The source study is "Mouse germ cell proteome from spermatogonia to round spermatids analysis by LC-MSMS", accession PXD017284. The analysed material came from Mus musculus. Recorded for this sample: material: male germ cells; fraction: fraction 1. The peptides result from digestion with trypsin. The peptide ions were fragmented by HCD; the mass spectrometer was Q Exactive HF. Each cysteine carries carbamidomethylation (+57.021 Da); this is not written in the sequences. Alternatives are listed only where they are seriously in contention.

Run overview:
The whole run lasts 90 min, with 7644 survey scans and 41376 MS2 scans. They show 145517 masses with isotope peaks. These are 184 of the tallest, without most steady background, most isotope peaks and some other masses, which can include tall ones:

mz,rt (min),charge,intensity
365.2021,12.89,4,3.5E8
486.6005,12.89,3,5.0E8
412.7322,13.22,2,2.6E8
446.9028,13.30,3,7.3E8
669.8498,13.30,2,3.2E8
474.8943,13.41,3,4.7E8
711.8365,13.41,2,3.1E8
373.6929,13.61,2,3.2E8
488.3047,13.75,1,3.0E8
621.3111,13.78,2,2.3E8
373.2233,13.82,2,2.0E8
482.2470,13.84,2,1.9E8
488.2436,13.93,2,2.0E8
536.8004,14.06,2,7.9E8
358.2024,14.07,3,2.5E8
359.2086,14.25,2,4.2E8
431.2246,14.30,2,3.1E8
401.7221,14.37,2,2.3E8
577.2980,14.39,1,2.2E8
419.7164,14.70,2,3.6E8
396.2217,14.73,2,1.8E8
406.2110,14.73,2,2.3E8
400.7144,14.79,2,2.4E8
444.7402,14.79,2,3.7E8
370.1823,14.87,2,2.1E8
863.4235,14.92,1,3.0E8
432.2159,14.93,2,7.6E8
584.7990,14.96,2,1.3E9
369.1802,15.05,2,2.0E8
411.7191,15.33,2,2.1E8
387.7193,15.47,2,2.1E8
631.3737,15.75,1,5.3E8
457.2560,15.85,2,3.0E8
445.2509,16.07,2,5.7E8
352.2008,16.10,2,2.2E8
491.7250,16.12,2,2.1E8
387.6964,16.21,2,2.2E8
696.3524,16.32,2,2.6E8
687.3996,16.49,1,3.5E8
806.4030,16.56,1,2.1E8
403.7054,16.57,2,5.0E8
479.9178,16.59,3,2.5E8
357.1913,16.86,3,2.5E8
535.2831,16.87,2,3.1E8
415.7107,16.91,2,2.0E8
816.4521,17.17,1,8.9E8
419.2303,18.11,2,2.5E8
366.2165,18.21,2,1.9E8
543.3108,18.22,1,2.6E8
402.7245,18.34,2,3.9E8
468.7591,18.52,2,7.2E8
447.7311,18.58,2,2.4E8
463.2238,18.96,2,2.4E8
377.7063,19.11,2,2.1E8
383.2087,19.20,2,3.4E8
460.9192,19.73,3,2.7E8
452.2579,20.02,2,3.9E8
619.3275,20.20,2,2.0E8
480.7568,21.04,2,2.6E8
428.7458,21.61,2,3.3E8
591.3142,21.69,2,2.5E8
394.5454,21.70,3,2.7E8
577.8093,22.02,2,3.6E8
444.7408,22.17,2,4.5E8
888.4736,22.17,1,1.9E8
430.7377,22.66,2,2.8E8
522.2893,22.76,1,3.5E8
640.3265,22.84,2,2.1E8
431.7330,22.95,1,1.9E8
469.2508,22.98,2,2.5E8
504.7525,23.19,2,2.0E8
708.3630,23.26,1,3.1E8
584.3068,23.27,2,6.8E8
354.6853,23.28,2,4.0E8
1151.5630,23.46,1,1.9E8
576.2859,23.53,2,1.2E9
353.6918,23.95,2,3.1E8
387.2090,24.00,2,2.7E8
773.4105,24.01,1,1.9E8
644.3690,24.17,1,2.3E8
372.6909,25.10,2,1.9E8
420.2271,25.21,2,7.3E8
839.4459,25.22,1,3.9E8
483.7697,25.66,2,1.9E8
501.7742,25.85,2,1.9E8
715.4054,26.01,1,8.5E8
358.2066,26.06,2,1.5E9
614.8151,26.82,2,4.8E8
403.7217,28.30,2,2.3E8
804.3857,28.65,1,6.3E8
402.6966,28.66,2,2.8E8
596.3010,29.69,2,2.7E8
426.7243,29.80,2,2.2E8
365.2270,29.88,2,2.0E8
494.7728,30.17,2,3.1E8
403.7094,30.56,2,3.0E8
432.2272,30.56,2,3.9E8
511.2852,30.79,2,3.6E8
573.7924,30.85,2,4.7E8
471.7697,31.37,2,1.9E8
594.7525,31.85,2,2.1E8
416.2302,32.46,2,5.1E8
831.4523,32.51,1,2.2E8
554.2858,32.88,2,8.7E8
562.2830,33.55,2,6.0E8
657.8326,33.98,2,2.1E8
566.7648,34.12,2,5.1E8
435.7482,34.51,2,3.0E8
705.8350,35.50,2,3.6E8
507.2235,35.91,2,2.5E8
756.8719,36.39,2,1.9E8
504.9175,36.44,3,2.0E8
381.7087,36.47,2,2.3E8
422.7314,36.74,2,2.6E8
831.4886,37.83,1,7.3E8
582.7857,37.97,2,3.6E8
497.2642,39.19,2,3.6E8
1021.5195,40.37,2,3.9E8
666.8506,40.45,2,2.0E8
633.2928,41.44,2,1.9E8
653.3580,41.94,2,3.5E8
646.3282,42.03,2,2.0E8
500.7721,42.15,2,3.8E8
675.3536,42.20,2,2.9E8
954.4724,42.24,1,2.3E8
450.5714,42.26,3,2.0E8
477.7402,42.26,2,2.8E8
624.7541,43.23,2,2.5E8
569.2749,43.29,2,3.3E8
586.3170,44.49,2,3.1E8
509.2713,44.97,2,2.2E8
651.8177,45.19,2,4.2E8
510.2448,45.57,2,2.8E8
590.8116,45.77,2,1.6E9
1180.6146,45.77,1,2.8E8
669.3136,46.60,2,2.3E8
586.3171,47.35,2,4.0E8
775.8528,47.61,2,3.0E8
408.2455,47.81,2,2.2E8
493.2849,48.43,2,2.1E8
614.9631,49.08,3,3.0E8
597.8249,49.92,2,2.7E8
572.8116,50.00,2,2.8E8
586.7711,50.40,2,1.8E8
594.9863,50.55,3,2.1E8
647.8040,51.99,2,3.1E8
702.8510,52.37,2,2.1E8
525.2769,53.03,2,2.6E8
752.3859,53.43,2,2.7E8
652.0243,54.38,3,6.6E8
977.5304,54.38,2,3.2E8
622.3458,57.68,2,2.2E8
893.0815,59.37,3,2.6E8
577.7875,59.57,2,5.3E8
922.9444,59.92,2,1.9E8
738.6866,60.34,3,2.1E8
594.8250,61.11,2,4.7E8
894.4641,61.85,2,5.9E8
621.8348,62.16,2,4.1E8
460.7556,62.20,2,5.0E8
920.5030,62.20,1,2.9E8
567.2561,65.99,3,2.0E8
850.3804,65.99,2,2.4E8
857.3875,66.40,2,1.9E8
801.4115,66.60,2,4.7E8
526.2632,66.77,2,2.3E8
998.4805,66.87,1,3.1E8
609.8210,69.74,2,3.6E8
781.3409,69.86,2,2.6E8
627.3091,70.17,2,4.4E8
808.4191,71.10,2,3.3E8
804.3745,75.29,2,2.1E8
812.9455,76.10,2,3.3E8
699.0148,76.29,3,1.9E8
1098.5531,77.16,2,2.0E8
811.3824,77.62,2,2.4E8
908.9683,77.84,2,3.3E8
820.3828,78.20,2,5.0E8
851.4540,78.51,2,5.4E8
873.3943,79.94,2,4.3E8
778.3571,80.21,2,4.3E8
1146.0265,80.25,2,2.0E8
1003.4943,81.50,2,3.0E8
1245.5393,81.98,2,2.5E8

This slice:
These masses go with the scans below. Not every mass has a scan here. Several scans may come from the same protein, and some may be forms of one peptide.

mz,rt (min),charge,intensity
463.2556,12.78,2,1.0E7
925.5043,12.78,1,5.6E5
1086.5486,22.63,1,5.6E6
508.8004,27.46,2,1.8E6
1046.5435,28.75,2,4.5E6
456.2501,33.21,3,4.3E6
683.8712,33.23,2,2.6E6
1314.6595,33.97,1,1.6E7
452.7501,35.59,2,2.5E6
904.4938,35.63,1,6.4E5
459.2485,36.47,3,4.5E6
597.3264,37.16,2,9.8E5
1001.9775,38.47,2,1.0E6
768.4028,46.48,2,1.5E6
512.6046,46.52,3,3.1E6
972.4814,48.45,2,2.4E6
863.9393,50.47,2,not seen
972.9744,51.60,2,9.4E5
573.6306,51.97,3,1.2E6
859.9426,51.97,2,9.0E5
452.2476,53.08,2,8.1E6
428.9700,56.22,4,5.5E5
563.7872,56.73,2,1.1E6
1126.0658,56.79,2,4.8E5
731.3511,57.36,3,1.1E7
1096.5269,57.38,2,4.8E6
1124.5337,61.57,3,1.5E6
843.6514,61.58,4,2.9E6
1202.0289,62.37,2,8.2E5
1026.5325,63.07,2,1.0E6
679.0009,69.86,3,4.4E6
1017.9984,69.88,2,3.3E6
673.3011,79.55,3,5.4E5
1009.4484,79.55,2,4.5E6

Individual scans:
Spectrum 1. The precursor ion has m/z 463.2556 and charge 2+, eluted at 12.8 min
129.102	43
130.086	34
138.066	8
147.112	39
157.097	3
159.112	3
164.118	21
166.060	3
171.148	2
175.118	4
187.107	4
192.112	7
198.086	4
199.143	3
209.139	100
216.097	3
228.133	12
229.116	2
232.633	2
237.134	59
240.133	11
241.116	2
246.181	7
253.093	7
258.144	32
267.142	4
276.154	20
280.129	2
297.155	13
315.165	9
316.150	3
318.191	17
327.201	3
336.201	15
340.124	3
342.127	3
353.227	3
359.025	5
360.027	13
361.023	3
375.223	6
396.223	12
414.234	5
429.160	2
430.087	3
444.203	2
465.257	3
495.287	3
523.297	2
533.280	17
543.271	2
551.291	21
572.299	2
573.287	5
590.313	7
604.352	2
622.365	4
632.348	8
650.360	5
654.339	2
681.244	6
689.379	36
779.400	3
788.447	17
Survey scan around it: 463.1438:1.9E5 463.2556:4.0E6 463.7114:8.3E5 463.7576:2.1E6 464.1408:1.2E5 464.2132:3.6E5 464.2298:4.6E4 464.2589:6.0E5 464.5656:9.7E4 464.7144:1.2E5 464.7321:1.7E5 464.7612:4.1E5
Ions assigned:
y1 +K	147.112
y2 +E	276.154
y3 +V	375.223
y5 +QS	590.313
y6 +V	689.379
y7 +V	788.447
b2 +HV	237.134
b3 +V	336.201
b4 2+ +Q	232.633
b5 +S	551.291
b6 +V	650.360
b7 +E	779.400
y1-H2O	129.102
y1-NH3	130.086
y2-H2O	258.144
y5-H2O	572.299
y5-NH3	573.287
b3-H2O	318.191
b5-H2O	533.280
b5-H2O 2+	267.142
b6-H2O	632.348
a2	209.139
a5	523.297
a6	622.365
int. SV-CO	159.112
int. VV-CO	171.148
int. SV	187.107
int. QS-H2O	198.086
int. VV	199.143
int. QS	216.097
int. VQ	228.133
int. VE	229.116
int. VQS-H2O	297.155
int. VQS	315.165
int. SVE	316.150
int. VVQ	327.201
int. VVQS	414.234
int. QSVE	444.203
Peptide call: HVVQSVEK, high
From: SR-related and CTD-associated factor 8 (Scaf8, Q6DID3)

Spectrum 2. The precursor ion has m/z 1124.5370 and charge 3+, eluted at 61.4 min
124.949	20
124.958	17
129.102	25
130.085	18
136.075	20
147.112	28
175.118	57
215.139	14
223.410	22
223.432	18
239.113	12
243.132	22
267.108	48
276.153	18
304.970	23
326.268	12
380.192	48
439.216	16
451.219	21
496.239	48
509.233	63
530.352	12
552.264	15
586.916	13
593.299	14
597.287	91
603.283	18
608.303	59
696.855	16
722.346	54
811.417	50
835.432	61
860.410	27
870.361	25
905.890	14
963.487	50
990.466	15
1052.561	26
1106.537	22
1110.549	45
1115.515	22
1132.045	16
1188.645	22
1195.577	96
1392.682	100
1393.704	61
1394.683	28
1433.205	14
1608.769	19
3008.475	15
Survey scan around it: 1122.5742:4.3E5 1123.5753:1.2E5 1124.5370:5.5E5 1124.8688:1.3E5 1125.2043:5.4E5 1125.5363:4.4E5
Ions assigned:
y1 +K	147.112
y2 +E	276.153
y3 +Y	439.216
y4 +G	496.239
y5 +T	597.287
y7 +TI	811.417
y9 +QI	1052.561
y12 +PQD	1392.682
y12 2+	696.855
b2 +LE	243.132
b3 +H	380.192
b4 +E	509.233
b5 +V	608.303
b6 +N	722.346
b7 +I	835.432
b8 +Q	963.487
b9 +F	1110.549
b17 2+	990.466
y1-H2O	129.102
y1-NH3	130.085
b15-H2O 2+	860.410
a2	215.139
int. EH-CO	239.113
int. EH	267.108
immonium Y	136.075
Peptide call: LEHEVNIQFPDKDDGNQPQDQITITGYEK, high
From: Vigilin (Hdlbp, Q8VDJ3)

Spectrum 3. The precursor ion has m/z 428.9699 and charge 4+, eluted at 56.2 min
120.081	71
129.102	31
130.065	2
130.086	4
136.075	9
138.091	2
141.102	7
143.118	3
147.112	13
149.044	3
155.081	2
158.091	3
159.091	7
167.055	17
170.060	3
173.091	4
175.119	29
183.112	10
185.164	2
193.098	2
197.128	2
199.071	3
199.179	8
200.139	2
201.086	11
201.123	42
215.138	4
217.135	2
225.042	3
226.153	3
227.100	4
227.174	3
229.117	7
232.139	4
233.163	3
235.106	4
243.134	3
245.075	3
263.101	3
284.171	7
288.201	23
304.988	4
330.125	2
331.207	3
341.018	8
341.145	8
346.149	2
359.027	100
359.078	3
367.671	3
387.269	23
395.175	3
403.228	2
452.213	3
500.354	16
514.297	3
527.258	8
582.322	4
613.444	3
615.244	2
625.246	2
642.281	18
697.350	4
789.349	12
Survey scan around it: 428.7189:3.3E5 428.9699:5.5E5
Ions assigned:
y1 +K	147.112
y2 +H	284.171
y4 +EN	527.258
y5 +D	642.281
y6 +F	789.349
y6 2+	395.175
b2 +DL	229.117
b6	697.350
y1-H2O	129.102
y1-NH3	130.086
a2	201.123
int. PEN	341.145
immonium F	120.081
Peptide call: DLKPENLLFDENHK as its M+1 isotope, high
From: Maternal embryonic leucine zipper kinase (Melk, Q61846)

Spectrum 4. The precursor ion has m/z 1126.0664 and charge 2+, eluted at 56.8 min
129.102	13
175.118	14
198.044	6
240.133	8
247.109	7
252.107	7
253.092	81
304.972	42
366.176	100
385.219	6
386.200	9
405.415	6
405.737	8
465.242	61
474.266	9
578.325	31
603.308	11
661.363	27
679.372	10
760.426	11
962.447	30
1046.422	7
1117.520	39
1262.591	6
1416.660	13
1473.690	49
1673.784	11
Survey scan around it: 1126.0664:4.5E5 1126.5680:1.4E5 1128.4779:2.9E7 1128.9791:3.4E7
Ions assigned:
y4	474.266
y5 +E	603.308
y8 +PFD	962.447
y12	1416.660
y13 +G	1473.690
y15 +TV	1673.784
b2 +DH	253.092
b3 +I	366.176
b4 +V	465.242
b5 +L	578.325
b6 +T	679.372
y1-H2O	129.102
y3-H2O	385.219
y3-NH3	386.200
b6-H2O	661.363
b7-H2O	760.426
Peptide call: DHIVLTVGPDKNPFDEAQQK, high
From: Ribosomal oxygenase 2 (Riox2, Q8CD15)

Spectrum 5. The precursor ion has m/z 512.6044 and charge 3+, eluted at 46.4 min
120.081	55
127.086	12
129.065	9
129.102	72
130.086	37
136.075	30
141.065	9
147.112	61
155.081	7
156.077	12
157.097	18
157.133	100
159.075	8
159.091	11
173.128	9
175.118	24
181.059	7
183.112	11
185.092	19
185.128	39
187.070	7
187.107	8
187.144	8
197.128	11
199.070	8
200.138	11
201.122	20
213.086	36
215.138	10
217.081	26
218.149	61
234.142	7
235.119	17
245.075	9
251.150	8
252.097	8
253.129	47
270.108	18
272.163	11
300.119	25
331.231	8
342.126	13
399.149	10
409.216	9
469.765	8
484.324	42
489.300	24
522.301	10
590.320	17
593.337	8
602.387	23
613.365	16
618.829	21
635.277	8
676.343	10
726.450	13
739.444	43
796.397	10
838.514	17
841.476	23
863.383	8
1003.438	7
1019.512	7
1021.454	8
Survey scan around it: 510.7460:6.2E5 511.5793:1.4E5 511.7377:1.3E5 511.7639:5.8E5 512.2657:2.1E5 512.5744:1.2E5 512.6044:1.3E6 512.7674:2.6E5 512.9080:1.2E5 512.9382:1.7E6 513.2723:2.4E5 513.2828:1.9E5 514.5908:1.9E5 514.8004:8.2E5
Ions assigned:
y1 +K	147.112
y2 +A	218.149
y3 +I	331.231
y5 +SA	489.300
y6 +L	602.387
y7 +H	739.444
y8 +V	838.514
y11 2+ +PDE	590.320
y12 2+ +G	618.829
y13 2+ +D	676.343
b2 +LA	185.128
y1-H2O	129.102
y1-NH3	130.086
y2-H2O	200.138
y2-NH3	201.122
a2	157.133
a3	272.163
int. DGP	270.108
int. PDE	342.126
int. GPDE	399.149
int. HLSA	409.216
Peptide call: LADGPDEVHLSAIAK, high
From: Acyl-CoA dehydrogenase family member 11 (Acad11, Q80XL6)

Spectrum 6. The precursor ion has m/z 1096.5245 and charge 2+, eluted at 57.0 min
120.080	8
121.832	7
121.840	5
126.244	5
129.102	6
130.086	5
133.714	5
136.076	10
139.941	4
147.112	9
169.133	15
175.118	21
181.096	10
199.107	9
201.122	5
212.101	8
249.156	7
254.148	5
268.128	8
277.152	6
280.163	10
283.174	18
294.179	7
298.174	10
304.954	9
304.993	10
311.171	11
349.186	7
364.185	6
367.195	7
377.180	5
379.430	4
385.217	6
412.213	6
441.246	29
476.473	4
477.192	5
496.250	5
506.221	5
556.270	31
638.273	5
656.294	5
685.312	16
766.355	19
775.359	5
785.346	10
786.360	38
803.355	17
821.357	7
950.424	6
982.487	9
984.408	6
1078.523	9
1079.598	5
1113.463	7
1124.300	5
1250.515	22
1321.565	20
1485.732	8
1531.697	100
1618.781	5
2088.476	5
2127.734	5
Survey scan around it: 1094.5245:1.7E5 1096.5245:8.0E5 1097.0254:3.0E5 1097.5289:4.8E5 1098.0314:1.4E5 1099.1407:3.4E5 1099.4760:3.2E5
Ions assigned:
y1 +R	175.118
y4 +SED	506.221
y7 +SVE	821.357
y8 +Y	984.408
y9 +E	1113.463
y10 +H	1250.515
y11 +A	1321.565
y13 +PL	1531.697
y13 2+	766.355
b2 +LY	277.152
b3 +S	364.185
b10	1079.598
y7-H2O	803.355
a2	249.156
int. PTV-H2O	280.163
int. PTV	298.174
immonium Y	136.076
Peptide call: LYSPTVPLAHEYSVESEDR, high
From: Ribosomal oxygenase 2 (Riox2, Q8CD15)

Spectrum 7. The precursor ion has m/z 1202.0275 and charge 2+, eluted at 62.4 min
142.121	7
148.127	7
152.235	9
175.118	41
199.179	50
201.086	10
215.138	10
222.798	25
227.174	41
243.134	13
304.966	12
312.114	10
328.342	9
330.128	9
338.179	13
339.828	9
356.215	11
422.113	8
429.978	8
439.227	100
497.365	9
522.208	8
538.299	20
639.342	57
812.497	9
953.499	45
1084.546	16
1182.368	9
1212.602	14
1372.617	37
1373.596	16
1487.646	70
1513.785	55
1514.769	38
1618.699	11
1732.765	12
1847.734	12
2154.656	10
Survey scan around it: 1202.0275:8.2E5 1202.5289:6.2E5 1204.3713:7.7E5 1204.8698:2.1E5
Ions assigned:
y1 +R	175.118
y2 +Y	338.179
y3 +T	439.227
y4 +V	538.299
y5 +T	639.342
y8 +SNI	953.499
y9 +M	1084.546
y10 +Q	1212.602
y11 +C	1372.617
y12 +N(+0.98)	1487.646
y13 +M	1618.699
y14 +N	1732.765
b2 +LI	227.174
b3 +E	356.215
b16-H2O	1847.734
a2	199.179
int. EA	201.086
int. IT	215.138
int. IE	243.134
int. EAE	330.128
Peptide call: LIEAEDNMN(+0.98)CQMSNITVTYR, high
From: Small nuclear ribonucleoprotein Sm D3 (Snrpd3, P62320)

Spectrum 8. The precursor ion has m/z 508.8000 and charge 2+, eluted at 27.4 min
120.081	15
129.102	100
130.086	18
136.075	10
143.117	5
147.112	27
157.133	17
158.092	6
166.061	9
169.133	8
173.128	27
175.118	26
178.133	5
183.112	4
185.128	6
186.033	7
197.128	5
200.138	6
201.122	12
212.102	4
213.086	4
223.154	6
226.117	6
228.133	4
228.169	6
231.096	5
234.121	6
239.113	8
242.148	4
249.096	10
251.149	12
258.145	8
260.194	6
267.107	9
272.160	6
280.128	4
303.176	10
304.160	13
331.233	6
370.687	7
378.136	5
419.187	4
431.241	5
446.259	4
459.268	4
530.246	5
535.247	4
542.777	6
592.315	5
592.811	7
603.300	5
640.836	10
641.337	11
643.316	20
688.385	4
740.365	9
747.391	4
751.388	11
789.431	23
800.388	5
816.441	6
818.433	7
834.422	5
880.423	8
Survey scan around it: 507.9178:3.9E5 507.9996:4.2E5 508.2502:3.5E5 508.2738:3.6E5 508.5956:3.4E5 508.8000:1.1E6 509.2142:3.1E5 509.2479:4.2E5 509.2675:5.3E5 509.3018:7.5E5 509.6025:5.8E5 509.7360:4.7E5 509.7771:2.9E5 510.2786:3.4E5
Ions assigned:
y1 +K	147.112
y2 +L	260.194
y3 +A	331.233
y4 +D	446.259
y6 +EI	688.385
y7 +T	789.431
y8 2+ +K	459.268
b2 +VK	228.169
y1-H2O	129.102
y1-NH3	130.086
Peptide call: VKTEIDALK, high
From: Maternal embryonic leucine zipper kinase (Melk, Q61846)

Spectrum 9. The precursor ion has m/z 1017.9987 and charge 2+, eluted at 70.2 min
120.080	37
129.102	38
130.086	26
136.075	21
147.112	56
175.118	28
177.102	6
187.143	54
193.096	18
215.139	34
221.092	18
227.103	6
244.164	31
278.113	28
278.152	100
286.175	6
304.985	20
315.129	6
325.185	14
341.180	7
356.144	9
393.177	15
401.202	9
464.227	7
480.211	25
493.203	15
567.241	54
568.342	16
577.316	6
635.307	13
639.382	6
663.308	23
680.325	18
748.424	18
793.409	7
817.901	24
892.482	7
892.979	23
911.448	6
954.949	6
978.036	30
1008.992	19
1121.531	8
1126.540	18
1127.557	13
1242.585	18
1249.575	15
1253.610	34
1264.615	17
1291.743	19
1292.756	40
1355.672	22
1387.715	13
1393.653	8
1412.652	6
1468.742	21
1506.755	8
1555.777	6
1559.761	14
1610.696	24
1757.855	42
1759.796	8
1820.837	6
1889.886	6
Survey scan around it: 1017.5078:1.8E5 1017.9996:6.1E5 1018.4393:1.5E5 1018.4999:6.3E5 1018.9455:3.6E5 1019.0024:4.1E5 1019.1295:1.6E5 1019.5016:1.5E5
Ions assigned:
y1 +K	147.112
y2 +M	278.152
y3 +D	393.177
y4 +S	480.211
y5 +S	567.241
y6 +L	680.325
y7 +L	793.409
y11	1264.615
y12 +E	1393.653
y13 +L	1506.755
y14 2+ +Q	817.901
b2 +TL	215.139
b3 +A	286.175
b4 +D	401.202
b11	1242.585
b12 +L	1355.672
b13 +L	1468.742
b14 +S	1555.777
b16 +SD	1757.855
y1-H2O	129.102
y1-NH3	130.086
y6-NH3	663.308
a2	187.143
precursor-H2O 2+	1008.992
int. ADQ	315.129
Peptide call: TLADQLEGREELLSSDMK, high
From: Ribosomal oxygenase 2 (Riox2, Q8CD15)

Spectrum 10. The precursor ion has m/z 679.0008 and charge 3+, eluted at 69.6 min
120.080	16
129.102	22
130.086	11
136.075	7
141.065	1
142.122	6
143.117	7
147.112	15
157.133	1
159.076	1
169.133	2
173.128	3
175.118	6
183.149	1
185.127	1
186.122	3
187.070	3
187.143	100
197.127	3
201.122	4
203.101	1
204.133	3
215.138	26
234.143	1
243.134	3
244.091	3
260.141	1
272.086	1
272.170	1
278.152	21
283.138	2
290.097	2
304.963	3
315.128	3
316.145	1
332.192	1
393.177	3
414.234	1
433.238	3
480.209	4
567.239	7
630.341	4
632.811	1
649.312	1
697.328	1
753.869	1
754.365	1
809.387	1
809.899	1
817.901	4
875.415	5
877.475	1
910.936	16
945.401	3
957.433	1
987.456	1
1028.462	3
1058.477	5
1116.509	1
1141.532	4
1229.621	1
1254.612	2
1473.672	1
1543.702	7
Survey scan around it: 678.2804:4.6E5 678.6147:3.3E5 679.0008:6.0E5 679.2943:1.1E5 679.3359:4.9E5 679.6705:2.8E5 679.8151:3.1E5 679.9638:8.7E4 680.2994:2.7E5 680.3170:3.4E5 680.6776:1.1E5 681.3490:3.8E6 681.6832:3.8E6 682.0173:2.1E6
The same neutral mass as scan 9, in a different charge state. Shared peaks include scan 9's b2, y1, y2, y3, y4, y5 and y14 2+.
Ions assigned:
y1 +K	147.112
y2 +M	278.152
y3 +D	393.177
y4 +S	480.209
y5 +S	567.239
y11 2+	632.811
y12 2+ +E	697.328
y13 2+ +L	753.869
y14 2+ +Q	817.901
y15 2+ +D	875.415
y16 2+ +A	910.936
b2 +TL	215.138
y1-H2O	129.102
y1-NH3	130.086
y2-H2O	260.141
y14-NH3 2+	809.387
b2-H2O	197.127
b7-NH3	754.365
a2	187.143
int. LA-CO	157.133
int. AD-CO	159.076
int. LS-CO	173.128
int. LA	185.127
int. AD	187.070
int. LS	201.122
int. LE	243.134
int. DQ	244.091
int. SSD-H2O	272.086
int. SSD	290.097
int. ADQ	315.128
Peptide call: TLADQLEGREELLSSDMK, high
From: Ribosomal oxygenase 2 (Riox2, Q8CD15)

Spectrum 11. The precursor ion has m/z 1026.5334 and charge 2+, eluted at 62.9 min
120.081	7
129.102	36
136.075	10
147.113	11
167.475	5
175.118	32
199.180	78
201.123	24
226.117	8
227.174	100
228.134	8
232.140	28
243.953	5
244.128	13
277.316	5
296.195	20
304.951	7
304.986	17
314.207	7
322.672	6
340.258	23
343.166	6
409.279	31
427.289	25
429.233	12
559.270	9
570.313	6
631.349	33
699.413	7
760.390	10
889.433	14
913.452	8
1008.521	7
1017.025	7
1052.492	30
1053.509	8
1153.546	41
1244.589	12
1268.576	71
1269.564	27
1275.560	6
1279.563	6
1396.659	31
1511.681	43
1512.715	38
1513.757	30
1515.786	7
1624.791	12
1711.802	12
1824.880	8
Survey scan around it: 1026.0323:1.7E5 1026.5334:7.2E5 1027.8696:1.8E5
Ions assigned: nothing assigned
Peptide call: unidentified

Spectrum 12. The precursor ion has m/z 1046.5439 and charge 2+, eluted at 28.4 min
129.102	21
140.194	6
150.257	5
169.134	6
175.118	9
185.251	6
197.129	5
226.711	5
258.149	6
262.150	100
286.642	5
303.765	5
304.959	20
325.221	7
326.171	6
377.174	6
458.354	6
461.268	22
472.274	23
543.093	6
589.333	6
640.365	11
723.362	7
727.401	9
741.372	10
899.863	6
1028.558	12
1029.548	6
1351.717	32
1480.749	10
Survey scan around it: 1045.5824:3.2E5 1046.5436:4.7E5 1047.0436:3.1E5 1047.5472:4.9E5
Ions assigned:
y4	472.274
y6 +PA	640.365
y7 +S	727.401
y13	1351.717
y14 +E	1480.749
b7	741.372
y1-H2O	129.102
y2-H2O	258.149
b7-H2O	723.362
int. PVK	325.221
int. EPV	326.171
Peptide call: ASEPVKEPVQTAQSPAPVEK, fairly high
From: SR-related and CTD-associated factor 8 (Scaf8, Q6DID3)

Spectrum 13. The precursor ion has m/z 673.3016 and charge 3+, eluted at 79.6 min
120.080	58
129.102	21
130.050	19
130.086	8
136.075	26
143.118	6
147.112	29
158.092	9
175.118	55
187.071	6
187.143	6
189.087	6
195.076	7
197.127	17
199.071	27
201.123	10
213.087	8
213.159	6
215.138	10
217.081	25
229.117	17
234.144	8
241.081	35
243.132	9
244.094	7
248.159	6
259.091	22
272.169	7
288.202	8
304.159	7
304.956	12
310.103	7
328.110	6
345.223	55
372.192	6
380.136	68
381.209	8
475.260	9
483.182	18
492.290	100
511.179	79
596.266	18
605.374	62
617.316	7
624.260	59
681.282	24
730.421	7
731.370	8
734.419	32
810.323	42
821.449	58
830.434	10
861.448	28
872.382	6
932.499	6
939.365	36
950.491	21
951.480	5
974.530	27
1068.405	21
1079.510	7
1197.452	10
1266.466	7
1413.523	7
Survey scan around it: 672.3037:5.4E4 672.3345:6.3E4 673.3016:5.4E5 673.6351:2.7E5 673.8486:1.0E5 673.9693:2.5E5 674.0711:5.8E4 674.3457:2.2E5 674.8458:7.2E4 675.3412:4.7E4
Ions assigned:
y1 +R	175.118
y2 +L	288.202
y3 +G	345.223
y4 +F	492.290
y5 +I	605.374
y6 +E	734.419
y7 +S	821.449
y8 +E	950.491
b3 +(-17.03)-QMH	380.136
b4 +M	511.179
b5 +I	624.260
b6 +G	681.282
b7 +E	810.323
b8 +E	939.365
b9 +E	1068.405
b10 +E	1197.452
b12 +SE	1413.523
y1-NH3	158.092
y4-NH3	475.260
b11-H2O	1266.466
a4	483.182
a5	596.266
int. GE	187.071
int. ES-CO	189.087
int. ES-H2O	199.071
int. EI-CO	215.138
int. ES	217.081
int. EE-H2O	241.081
int. EI	243.132
int. EE	259.091
immonium F	120.080
Peptide call: (-17.03)-QMHMIGEEEESEIFGLR, high
From: Ribosomal oxygenase 2 (Riox2, Q8CD15)

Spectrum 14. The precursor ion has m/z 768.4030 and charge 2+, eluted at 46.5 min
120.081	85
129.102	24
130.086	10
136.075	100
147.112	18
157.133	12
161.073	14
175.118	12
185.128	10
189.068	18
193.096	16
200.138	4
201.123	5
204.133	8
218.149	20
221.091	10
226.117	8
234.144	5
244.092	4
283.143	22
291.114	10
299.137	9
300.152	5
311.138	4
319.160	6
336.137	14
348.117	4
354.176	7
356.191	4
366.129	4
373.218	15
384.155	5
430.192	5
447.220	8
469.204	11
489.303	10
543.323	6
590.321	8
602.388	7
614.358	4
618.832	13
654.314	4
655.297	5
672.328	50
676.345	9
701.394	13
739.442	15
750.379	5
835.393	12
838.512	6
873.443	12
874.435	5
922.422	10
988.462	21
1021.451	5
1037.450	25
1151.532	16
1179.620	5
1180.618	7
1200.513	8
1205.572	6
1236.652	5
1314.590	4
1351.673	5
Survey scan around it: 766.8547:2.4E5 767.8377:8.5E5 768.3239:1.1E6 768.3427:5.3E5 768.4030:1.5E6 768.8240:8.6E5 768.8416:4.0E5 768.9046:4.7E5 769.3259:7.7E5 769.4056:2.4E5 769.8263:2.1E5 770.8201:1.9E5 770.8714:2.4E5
The same neutral mass as scan 5, at another charge and at about the same time. The peaks in common include that scan's y2, y5, y6, y7, y8, y11 2+, y12 2+ and y13 2+.
Ions assigned:
y1 +K	147.112
y2 +A	218.149
y5 +SAI	489.303
y6 +L	602.388
y7 +H	739.442
y8 +V	838.512
y11 +PDE	1179.620
y11 2+	590.321
y12 +G	1236.652
y12 2+	618.832
y13 +D	1351.673
y13 2+	676.345
b2 +LA	185.128
b3 +D	300.152
b12	1205.572
y1-H2O	129.102
y1-NH3	130.086
y2-H2O	200.138
y2-NH3	201.123
a2	157.133
int. ADG	244.092
y11 iso1	1180.618
Peptide call: LADGPDEVHLSAIAK, high
From: Acyl-CoA dehydrogenase family member 11 (Acad11, Q80XL6)

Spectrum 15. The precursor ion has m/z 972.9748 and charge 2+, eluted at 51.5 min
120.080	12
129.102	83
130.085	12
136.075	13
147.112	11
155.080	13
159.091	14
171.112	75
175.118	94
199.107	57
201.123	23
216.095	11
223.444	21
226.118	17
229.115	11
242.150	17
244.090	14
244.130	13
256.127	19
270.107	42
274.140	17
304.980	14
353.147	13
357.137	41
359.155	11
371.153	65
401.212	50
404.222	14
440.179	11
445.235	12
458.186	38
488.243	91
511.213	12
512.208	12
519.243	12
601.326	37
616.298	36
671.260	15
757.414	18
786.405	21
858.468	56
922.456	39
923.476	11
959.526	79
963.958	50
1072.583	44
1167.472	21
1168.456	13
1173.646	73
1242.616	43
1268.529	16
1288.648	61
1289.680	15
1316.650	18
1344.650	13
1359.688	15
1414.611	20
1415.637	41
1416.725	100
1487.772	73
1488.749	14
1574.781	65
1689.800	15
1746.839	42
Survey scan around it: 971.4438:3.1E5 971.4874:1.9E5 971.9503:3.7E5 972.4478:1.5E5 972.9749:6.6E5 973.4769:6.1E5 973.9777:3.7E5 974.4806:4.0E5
Ions assigned:
y1 +R	175.118
y3 +PE	401.212
y4 +S	488.243
y5 +I	601.326
y7 +GV	757.414
y8 +T	858.468
y9 +T	959.526
y10 +L	1072.583
y11 +T	1173.646
y12 +D	1288.648
y13 +A	1359.688
y14 +G	1416.725
y15 +A	1487.772
y16 +S	1574.781
y17 +N(+0.98)	1689.800
y18 +G	1746.839
y19 2+ +P	922.456
b2 +TP	199.107
b3 +G	256.127
b4 +N(+0.98)	371.153
b5 +S	458.186
b4-H2O	353.147
b5-H2O	440.179
b6-H2O	511.213
a2	171.112
precursor-H2O 2+	963.958
int. PG	155.080
int. IS	201.123
int. SAG	216.095
int. GAD	244.090
int. PGN(+0.98)	270.107
int. PGN(+0.98)S	357.137
Peptide call: TPGN(+0.98)SAGADTLTTGVISPER, high
From: Maternal embryonic leucine zipper kinase (Melk, Q61846)

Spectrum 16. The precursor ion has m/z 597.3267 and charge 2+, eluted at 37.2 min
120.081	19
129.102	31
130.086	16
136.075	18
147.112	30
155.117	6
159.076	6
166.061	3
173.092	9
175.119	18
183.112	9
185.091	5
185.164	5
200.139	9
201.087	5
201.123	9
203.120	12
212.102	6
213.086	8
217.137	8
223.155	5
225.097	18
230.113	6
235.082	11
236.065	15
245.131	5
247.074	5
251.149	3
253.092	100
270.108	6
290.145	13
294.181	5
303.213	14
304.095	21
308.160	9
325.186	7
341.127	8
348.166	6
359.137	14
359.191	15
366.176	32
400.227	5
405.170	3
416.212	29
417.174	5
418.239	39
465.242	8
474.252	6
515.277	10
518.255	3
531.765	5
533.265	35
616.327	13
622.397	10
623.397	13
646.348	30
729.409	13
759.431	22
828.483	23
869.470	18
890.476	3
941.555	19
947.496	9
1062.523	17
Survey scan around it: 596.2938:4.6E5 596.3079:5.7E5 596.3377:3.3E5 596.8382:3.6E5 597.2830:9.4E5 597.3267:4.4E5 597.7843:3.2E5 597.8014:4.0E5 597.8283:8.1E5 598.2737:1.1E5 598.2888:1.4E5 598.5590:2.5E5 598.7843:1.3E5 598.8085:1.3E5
Against scan 4, the neutral mass is about 1057.48 Da lighter. The peaks in common include that scan's b2, b3 and b4. Moved by the same mass: scan 4's y13 to 416.212 (y4 here).
Ions assigned:
y1 +K	147.112
y3 +PD	359.191
y4 +G	416.212
y5 +V	515.277
y6 +T	616.327
y7 +L	729.409
y8 +V	828.483
y9 +I	941.555
b2 +DH	253.092
b3 +I	366.176
b4 +V	465.242
b8 2+	418.239
y1-H2O	129.102
y1-NH3	130.086
b2-H2O	235.082
b3-H2O	348.166
a2	225.097
int. TV-H2O	183.112
int. PD-CO	185.091
int. TV	201.123
int. PD	213.086
int. HI-CO	223.155
int. HI	251.149
int. GPD	270.108
Peptide call: DHIVLTVGPDK, high
From: Ribosomal oxygenase 2 (Riox2, Q8CD15)

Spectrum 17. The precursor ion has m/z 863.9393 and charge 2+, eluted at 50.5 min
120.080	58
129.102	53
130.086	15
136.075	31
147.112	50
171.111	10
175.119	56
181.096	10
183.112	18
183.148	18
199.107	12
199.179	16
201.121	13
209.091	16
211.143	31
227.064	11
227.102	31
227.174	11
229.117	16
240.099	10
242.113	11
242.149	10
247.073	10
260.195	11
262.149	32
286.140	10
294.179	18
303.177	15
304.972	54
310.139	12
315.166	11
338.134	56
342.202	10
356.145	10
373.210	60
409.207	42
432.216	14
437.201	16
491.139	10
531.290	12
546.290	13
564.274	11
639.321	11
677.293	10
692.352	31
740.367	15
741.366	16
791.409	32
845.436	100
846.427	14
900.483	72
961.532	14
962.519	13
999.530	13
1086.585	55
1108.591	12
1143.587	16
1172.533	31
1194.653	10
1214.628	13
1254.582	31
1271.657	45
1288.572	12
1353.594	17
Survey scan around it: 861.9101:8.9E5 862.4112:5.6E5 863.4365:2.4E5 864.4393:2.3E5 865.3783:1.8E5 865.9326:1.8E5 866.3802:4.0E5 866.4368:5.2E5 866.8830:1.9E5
Ions assigned:
y1 +R	175.119
y3 +AG	303.177
y4 +E	432.216
y5 +V	531.290
y9	900.483
y11 +SV	1086.585
y12 +Q	1214.628
y13 +G	1271.657
b2 +EP	227.102
b3 +E	356.145
b2-H2O	209.091
b3-H2O	338.134
b4-H2O	437.201
a2	199.107
int. GAL	242.149
int. EVG	286.140
int. QSV	315.166
Peptide call: EPEVGQSVGALQVEAGR as its M+1 isotope, high
From: Laminin subunit gamma-3 (Lamc3, Q9R0B6)

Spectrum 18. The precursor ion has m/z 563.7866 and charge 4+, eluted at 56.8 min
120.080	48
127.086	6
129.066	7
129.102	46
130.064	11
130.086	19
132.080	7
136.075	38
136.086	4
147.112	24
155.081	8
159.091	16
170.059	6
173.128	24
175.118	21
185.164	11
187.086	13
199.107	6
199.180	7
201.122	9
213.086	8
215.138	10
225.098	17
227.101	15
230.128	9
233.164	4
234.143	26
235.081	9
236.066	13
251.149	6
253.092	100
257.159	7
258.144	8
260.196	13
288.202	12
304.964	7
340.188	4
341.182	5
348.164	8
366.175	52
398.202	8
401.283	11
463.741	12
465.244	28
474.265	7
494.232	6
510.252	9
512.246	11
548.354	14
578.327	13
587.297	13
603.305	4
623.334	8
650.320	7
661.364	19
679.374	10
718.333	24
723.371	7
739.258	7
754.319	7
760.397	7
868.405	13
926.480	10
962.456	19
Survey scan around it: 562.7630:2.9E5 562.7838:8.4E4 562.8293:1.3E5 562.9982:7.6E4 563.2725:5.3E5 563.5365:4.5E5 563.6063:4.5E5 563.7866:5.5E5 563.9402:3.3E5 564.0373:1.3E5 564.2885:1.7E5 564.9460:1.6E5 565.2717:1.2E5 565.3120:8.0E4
Ions assigned:
y1 +K	147.112
y4 +AQQ	474.265
y5 +E	603.305
y6 +D	718.333
y8 +PF	962.456
b2 +DH	253.092
b3 +I	366.175
b4 +V	465.244
b5 +L	578.327
b6 +T	679.374
b6 2+	340.188
y1-H2O	129.102
y1-NH3	130.086
y2-H2O	257.159
y2-NH3	258.144
b2-H2O	235.081
b3-H2O	348.164
b6-H2O	661.364
a2	225.098
int. GP-CO	127.086
int. GP	155.081
int. TV-CO	173.128
int. TV	201.122
int. PD	213.086
int. LT	215.138
int. HI	251.149
int. PDK	341.182
int. GPDK	398.202
immonium F	120.080
Peptide call: DHIVLTVGPDKNPFDEAQQK as its M+1 isotope, high
From: Ribosomal oxygenase 2 (Riox2, Q8CD15)

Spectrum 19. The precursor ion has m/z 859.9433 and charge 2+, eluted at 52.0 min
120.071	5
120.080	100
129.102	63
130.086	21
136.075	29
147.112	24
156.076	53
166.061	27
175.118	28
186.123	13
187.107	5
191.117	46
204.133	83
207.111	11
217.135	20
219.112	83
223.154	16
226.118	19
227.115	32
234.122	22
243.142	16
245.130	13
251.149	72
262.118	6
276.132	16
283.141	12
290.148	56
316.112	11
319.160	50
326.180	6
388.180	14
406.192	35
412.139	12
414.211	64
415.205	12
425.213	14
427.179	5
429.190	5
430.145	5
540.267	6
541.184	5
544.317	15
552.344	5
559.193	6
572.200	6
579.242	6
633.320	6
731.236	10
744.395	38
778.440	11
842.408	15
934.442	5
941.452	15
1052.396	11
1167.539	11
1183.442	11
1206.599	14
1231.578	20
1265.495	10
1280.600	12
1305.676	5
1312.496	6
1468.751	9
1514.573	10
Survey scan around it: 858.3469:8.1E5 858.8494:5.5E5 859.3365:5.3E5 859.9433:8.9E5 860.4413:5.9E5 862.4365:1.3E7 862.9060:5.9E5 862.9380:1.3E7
Ions assigned:
y1 +H	156.076
y2 +A	227.115
y3 +V	326.180
y5 +LL	552.344
y7 +PE	778.440
y11	1206.599
y12 +V	1305.676
y13 +Y	1468.751
b2 +IH	251.149
b3 +Y	414.211
b8	941.452
b10 +PE	1167.539
a2	223.154
immonium Y	136.075
Peptide call: IHYVGQNEPELLVAH, high
From: Heme oxygenase 2 (Hmox2, O70252)

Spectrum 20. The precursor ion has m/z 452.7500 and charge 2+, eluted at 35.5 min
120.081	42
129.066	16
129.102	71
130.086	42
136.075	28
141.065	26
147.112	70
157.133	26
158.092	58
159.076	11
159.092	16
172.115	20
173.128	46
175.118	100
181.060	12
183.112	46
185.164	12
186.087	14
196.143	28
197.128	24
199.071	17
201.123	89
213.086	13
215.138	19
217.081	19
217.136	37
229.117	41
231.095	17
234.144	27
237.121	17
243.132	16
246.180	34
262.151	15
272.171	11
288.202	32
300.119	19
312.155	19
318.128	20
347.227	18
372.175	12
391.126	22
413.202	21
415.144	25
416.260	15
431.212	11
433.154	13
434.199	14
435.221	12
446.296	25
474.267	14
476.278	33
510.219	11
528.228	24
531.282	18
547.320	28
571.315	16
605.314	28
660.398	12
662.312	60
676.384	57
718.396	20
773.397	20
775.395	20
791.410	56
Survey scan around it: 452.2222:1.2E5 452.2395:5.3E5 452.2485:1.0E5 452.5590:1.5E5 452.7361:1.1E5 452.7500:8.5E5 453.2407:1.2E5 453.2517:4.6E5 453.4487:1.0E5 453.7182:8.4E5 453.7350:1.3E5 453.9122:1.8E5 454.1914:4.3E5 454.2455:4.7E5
Ions assigned:
y1 +K	147.112
y2 +V	246.180
y4 +SL	446.296
y6 +TE	676.384
y7 +D	791.410
b2 +LD	229.117
y1-H2O	129.102
y1-NH3	130.086
y4-NH3 2+	215.138
y7-H2O	773.397
b3-H2O	312.155
b5-H2O	528.228
a2	201.123
int. TES-H2O	300.119
int. TES	318.128
int. TESL	431.212
int. DTES	433.154
Peptide call: LDTESLVK, high
From: Huntingtin (Htt, P42859)

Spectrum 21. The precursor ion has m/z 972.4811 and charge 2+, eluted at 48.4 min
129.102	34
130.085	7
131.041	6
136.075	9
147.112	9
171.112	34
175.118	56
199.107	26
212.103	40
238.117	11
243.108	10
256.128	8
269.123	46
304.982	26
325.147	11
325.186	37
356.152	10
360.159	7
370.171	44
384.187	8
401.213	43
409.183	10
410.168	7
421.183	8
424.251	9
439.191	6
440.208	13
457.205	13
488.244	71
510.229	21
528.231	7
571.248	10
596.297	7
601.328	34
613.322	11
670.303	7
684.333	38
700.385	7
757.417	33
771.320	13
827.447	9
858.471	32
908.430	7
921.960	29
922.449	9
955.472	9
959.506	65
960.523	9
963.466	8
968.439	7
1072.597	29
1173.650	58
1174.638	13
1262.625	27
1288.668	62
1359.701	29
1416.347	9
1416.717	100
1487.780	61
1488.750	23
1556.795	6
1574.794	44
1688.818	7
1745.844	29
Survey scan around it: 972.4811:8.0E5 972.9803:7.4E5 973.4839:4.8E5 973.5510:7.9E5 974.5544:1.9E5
Compared with scan 15, this peptide measures about 0.99 Da lighter. Recurring here: that scan's y9, y10, y11, y12, y13, y14, y15 and y16. Shifted by that mass, divided by the ion's charge: scan 15's b4 to 370.171, b5 to 457.205, y17 to 1688.818, y18 to 1745.844, y19 2+ to 921.960.
Ions assigned:
y1 +R	175.118
y3 +PE	401.213
y4 +S	488.244
y5 +I	601.328
y7 +GV	757.417
y8 +T	858.471
y9 +T	959.506
y10 +L	1072.597
y11 +T	1173.650
y12 +D	1288.668
y13 +A	1359.701
y14 +G	1416.717
y15 +A	1487.780
y16 +S	1574.794
y17 +N	1688.818
y18 +G	1745.844
y19 2+ +P	921.960
b2 +TP	199.107
b3 +G	256.128
b4 +N	370.171
b5 +S	457.205
b6 +A	528.231
b9 +GAD	771.320
y3-NH3	384.187
y16-H2O	1556.795
b3-H2O	238.117
b5-H2O	439.191
b6-H2O	510.229
b11-NH3	968.439
a2	171.112
precursor-H2O 2+	963.466
int. PGN	269.123
int. PGNS	356.152
Peptide call: TPGNSAGADTLTTGVISPER, high
From: Maternal embryonic leucine zipper kinase (Melk, Q61846)

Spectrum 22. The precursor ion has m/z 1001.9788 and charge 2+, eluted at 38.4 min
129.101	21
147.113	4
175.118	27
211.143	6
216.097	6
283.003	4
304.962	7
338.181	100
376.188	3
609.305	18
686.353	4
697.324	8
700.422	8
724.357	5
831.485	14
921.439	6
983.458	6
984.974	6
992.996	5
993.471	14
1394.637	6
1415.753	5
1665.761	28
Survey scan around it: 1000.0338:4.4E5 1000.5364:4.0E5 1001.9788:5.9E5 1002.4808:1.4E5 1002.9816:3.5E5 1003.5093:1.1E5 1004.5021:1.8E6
Ions assigned:
y1 +R	175.118
y2 +Y	338.181
y4 +RD	609.305
y11 2+	697.324
b2 +IP	211.143
b7	724.357
b13	1394.637
b15 +RD	1665.761
precursor-NH3 2+	993.471
Peptide call: IPLGNDNIQQEGDRDYR, fairly high
From: SR-related and CTD-associated factor 8 (Scaf8, Q6DID3)

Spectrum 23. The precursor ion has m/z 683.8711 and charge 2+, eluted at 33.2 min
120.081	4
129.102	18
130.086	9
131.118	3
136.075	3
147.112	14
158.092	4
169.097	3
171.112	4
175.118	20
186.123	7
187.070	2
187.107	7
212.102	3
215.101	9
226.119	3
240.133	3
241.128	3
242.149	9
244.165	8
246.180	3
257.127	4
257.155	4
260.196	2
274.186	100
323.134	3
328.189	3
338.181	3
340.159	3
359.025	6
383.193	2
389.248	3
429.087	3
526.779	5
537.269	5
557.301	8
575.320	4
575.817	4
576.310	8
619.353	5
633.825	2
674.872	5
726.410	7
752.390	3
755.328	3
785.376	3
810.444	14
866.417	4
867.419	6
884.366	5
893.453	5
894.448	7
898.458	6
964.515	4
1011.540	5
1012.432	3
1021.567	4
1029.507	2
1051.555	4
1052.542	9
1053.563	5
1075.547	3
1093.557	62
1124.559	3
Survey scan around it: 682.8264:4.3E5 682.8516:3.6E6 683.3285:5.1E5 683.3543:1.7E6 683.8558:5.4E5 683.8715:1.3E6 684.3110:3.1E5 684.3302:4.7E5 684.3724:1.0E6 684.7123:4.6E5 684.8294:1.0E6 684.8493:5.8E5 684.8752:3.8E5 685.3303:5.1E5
Ions assigned:
y1 +R	175.118
y2 +V	274.186
y7	810.444
y11 2+	619.353
b2 +EG	187.070
b5 +ITR	557.301
b10	1093.557
y1-NH3	158.092
b4-H2O	383.193
b10-H2O	1075.547
precursor-H2O 2+	674.872
int. GI	171.112
int. VD-CO	187.107
int. VD	215.101
int. PQ	226.119
Peptide call: EGITRPPQVDVR, fairly high
From: SR-related and CTD-associated factor 8 (Scaf8, Q6DID3)

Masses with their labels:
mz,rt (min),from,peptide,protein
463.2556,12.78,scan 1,HVVQSVEK,Scaf8
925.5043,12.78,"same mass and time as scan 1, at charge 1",HVVQSVEK,Scaf8
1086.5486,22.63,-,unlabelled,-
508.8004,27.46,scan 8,VKTEIDALK,Melk
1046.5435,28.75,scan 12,ASEPVKEPVQTAQSPAPVEK,Scaf8
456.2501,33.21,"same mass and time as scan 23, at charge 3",EGITRPPQVDVR,Scaf8
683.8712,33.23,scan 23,EGITRPPQVDVR,Scaf8
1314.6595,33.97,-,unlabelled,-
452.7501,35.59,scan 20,LDTESLVK,Htt
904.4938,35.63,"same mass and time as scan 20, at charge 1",LDTESLVK,Htt
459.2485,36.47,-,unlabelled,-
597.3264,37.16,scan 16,DHIVLTVGPDK,Riox2
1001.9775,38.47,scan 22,IPLGNDNIQQEGDRDYR,Scaf8
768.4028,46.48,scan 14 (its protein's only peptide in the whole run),LADGPDEVHLSAIAK,Acad11 (rests on one peptide)
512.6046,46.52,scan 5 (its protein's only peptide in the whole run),LADGPDEVHLSAIAK,Acad11 (rests on one peptide)
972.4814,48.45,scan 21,TPGNSAGADTLTTGVISPER,Melk
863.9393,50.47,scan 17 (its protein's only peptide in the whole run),EPEVGQSVGALQVEAGR as its M+1 isotope,Lamc3 (rests on one peptide)
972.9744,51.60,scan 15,TPGN(+0.98)SAGADTLTTGVISPER,Melk
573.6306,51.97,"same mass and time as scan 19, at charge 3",IHYVGQNEPELLVAH,Hmox2
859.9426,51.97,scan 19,IHYVGQNEPELLVAH,Hmox2
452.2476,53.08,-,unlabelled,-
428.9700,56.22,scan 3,DLKPENLLFDENHK as its M+1 isotope,Melk
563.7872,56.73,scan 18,DHIVLTVGPDKNPFDEAQQK as its M+1 isotope,Riox2
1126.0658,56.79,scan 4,DHIVLTVGPDKNPFDEAQQK,Riox2
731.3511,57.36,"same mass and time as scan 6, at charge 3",LYSPTVPLAHEYSVESEDR,Riox2
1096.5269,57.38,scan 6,LYSPTVPLAHEYSVESEDR,Riox2
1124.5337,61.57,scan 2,LEHEVNIQFPDKDDGNQPQDQITITGYEK,Hdlbp
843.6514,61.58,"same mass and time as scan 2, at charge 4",LEHEVNIQFPDKDDGNQPQDQITITGYEK,Hdlbp
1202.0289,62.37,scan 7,LIEAEDNMN(+0.98)CQMSNITVTYR,Snrpd3
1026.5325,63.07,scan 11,unlabelled,-
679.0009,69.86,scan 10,TLADQLEGREELLSSDMK,Riox2
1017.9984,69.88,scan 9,TLADQLEGREELLSSDMK,Riox2
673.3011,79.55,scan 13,(-17.03)-QMHMIGEEEESEIFGLR,Riox2
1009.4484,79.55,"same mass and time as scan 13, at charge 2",(-17.03)-QMHMIGEEEESEIFGLR,Riox2

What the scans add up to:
- Scans 1, 12, 22 and 23: 4 peptides of SR-related and CTD-associated factor 8 (Scaf8, Q6DID3). These scans cover residues 42-49, 604-623, 999-1015 and 1023-1034 of its 1268 residues.
- Scans 3, 8, 15 and 21: 3 peptides of Maternal embryonic leucine zipper kinase (Melk, Q61846). These scans cover residues 54-62, 132-145 and 474-493 of its 643 residues.
- Scans 4, 6, 9, 10, 13, 16 and 18: 5 peptides of Ribosomal oxygenase 2 (Riox2, Q8CD15). These scans cover residues 198-216, 314-331, 370-389 and 402-418 of its 465 residues.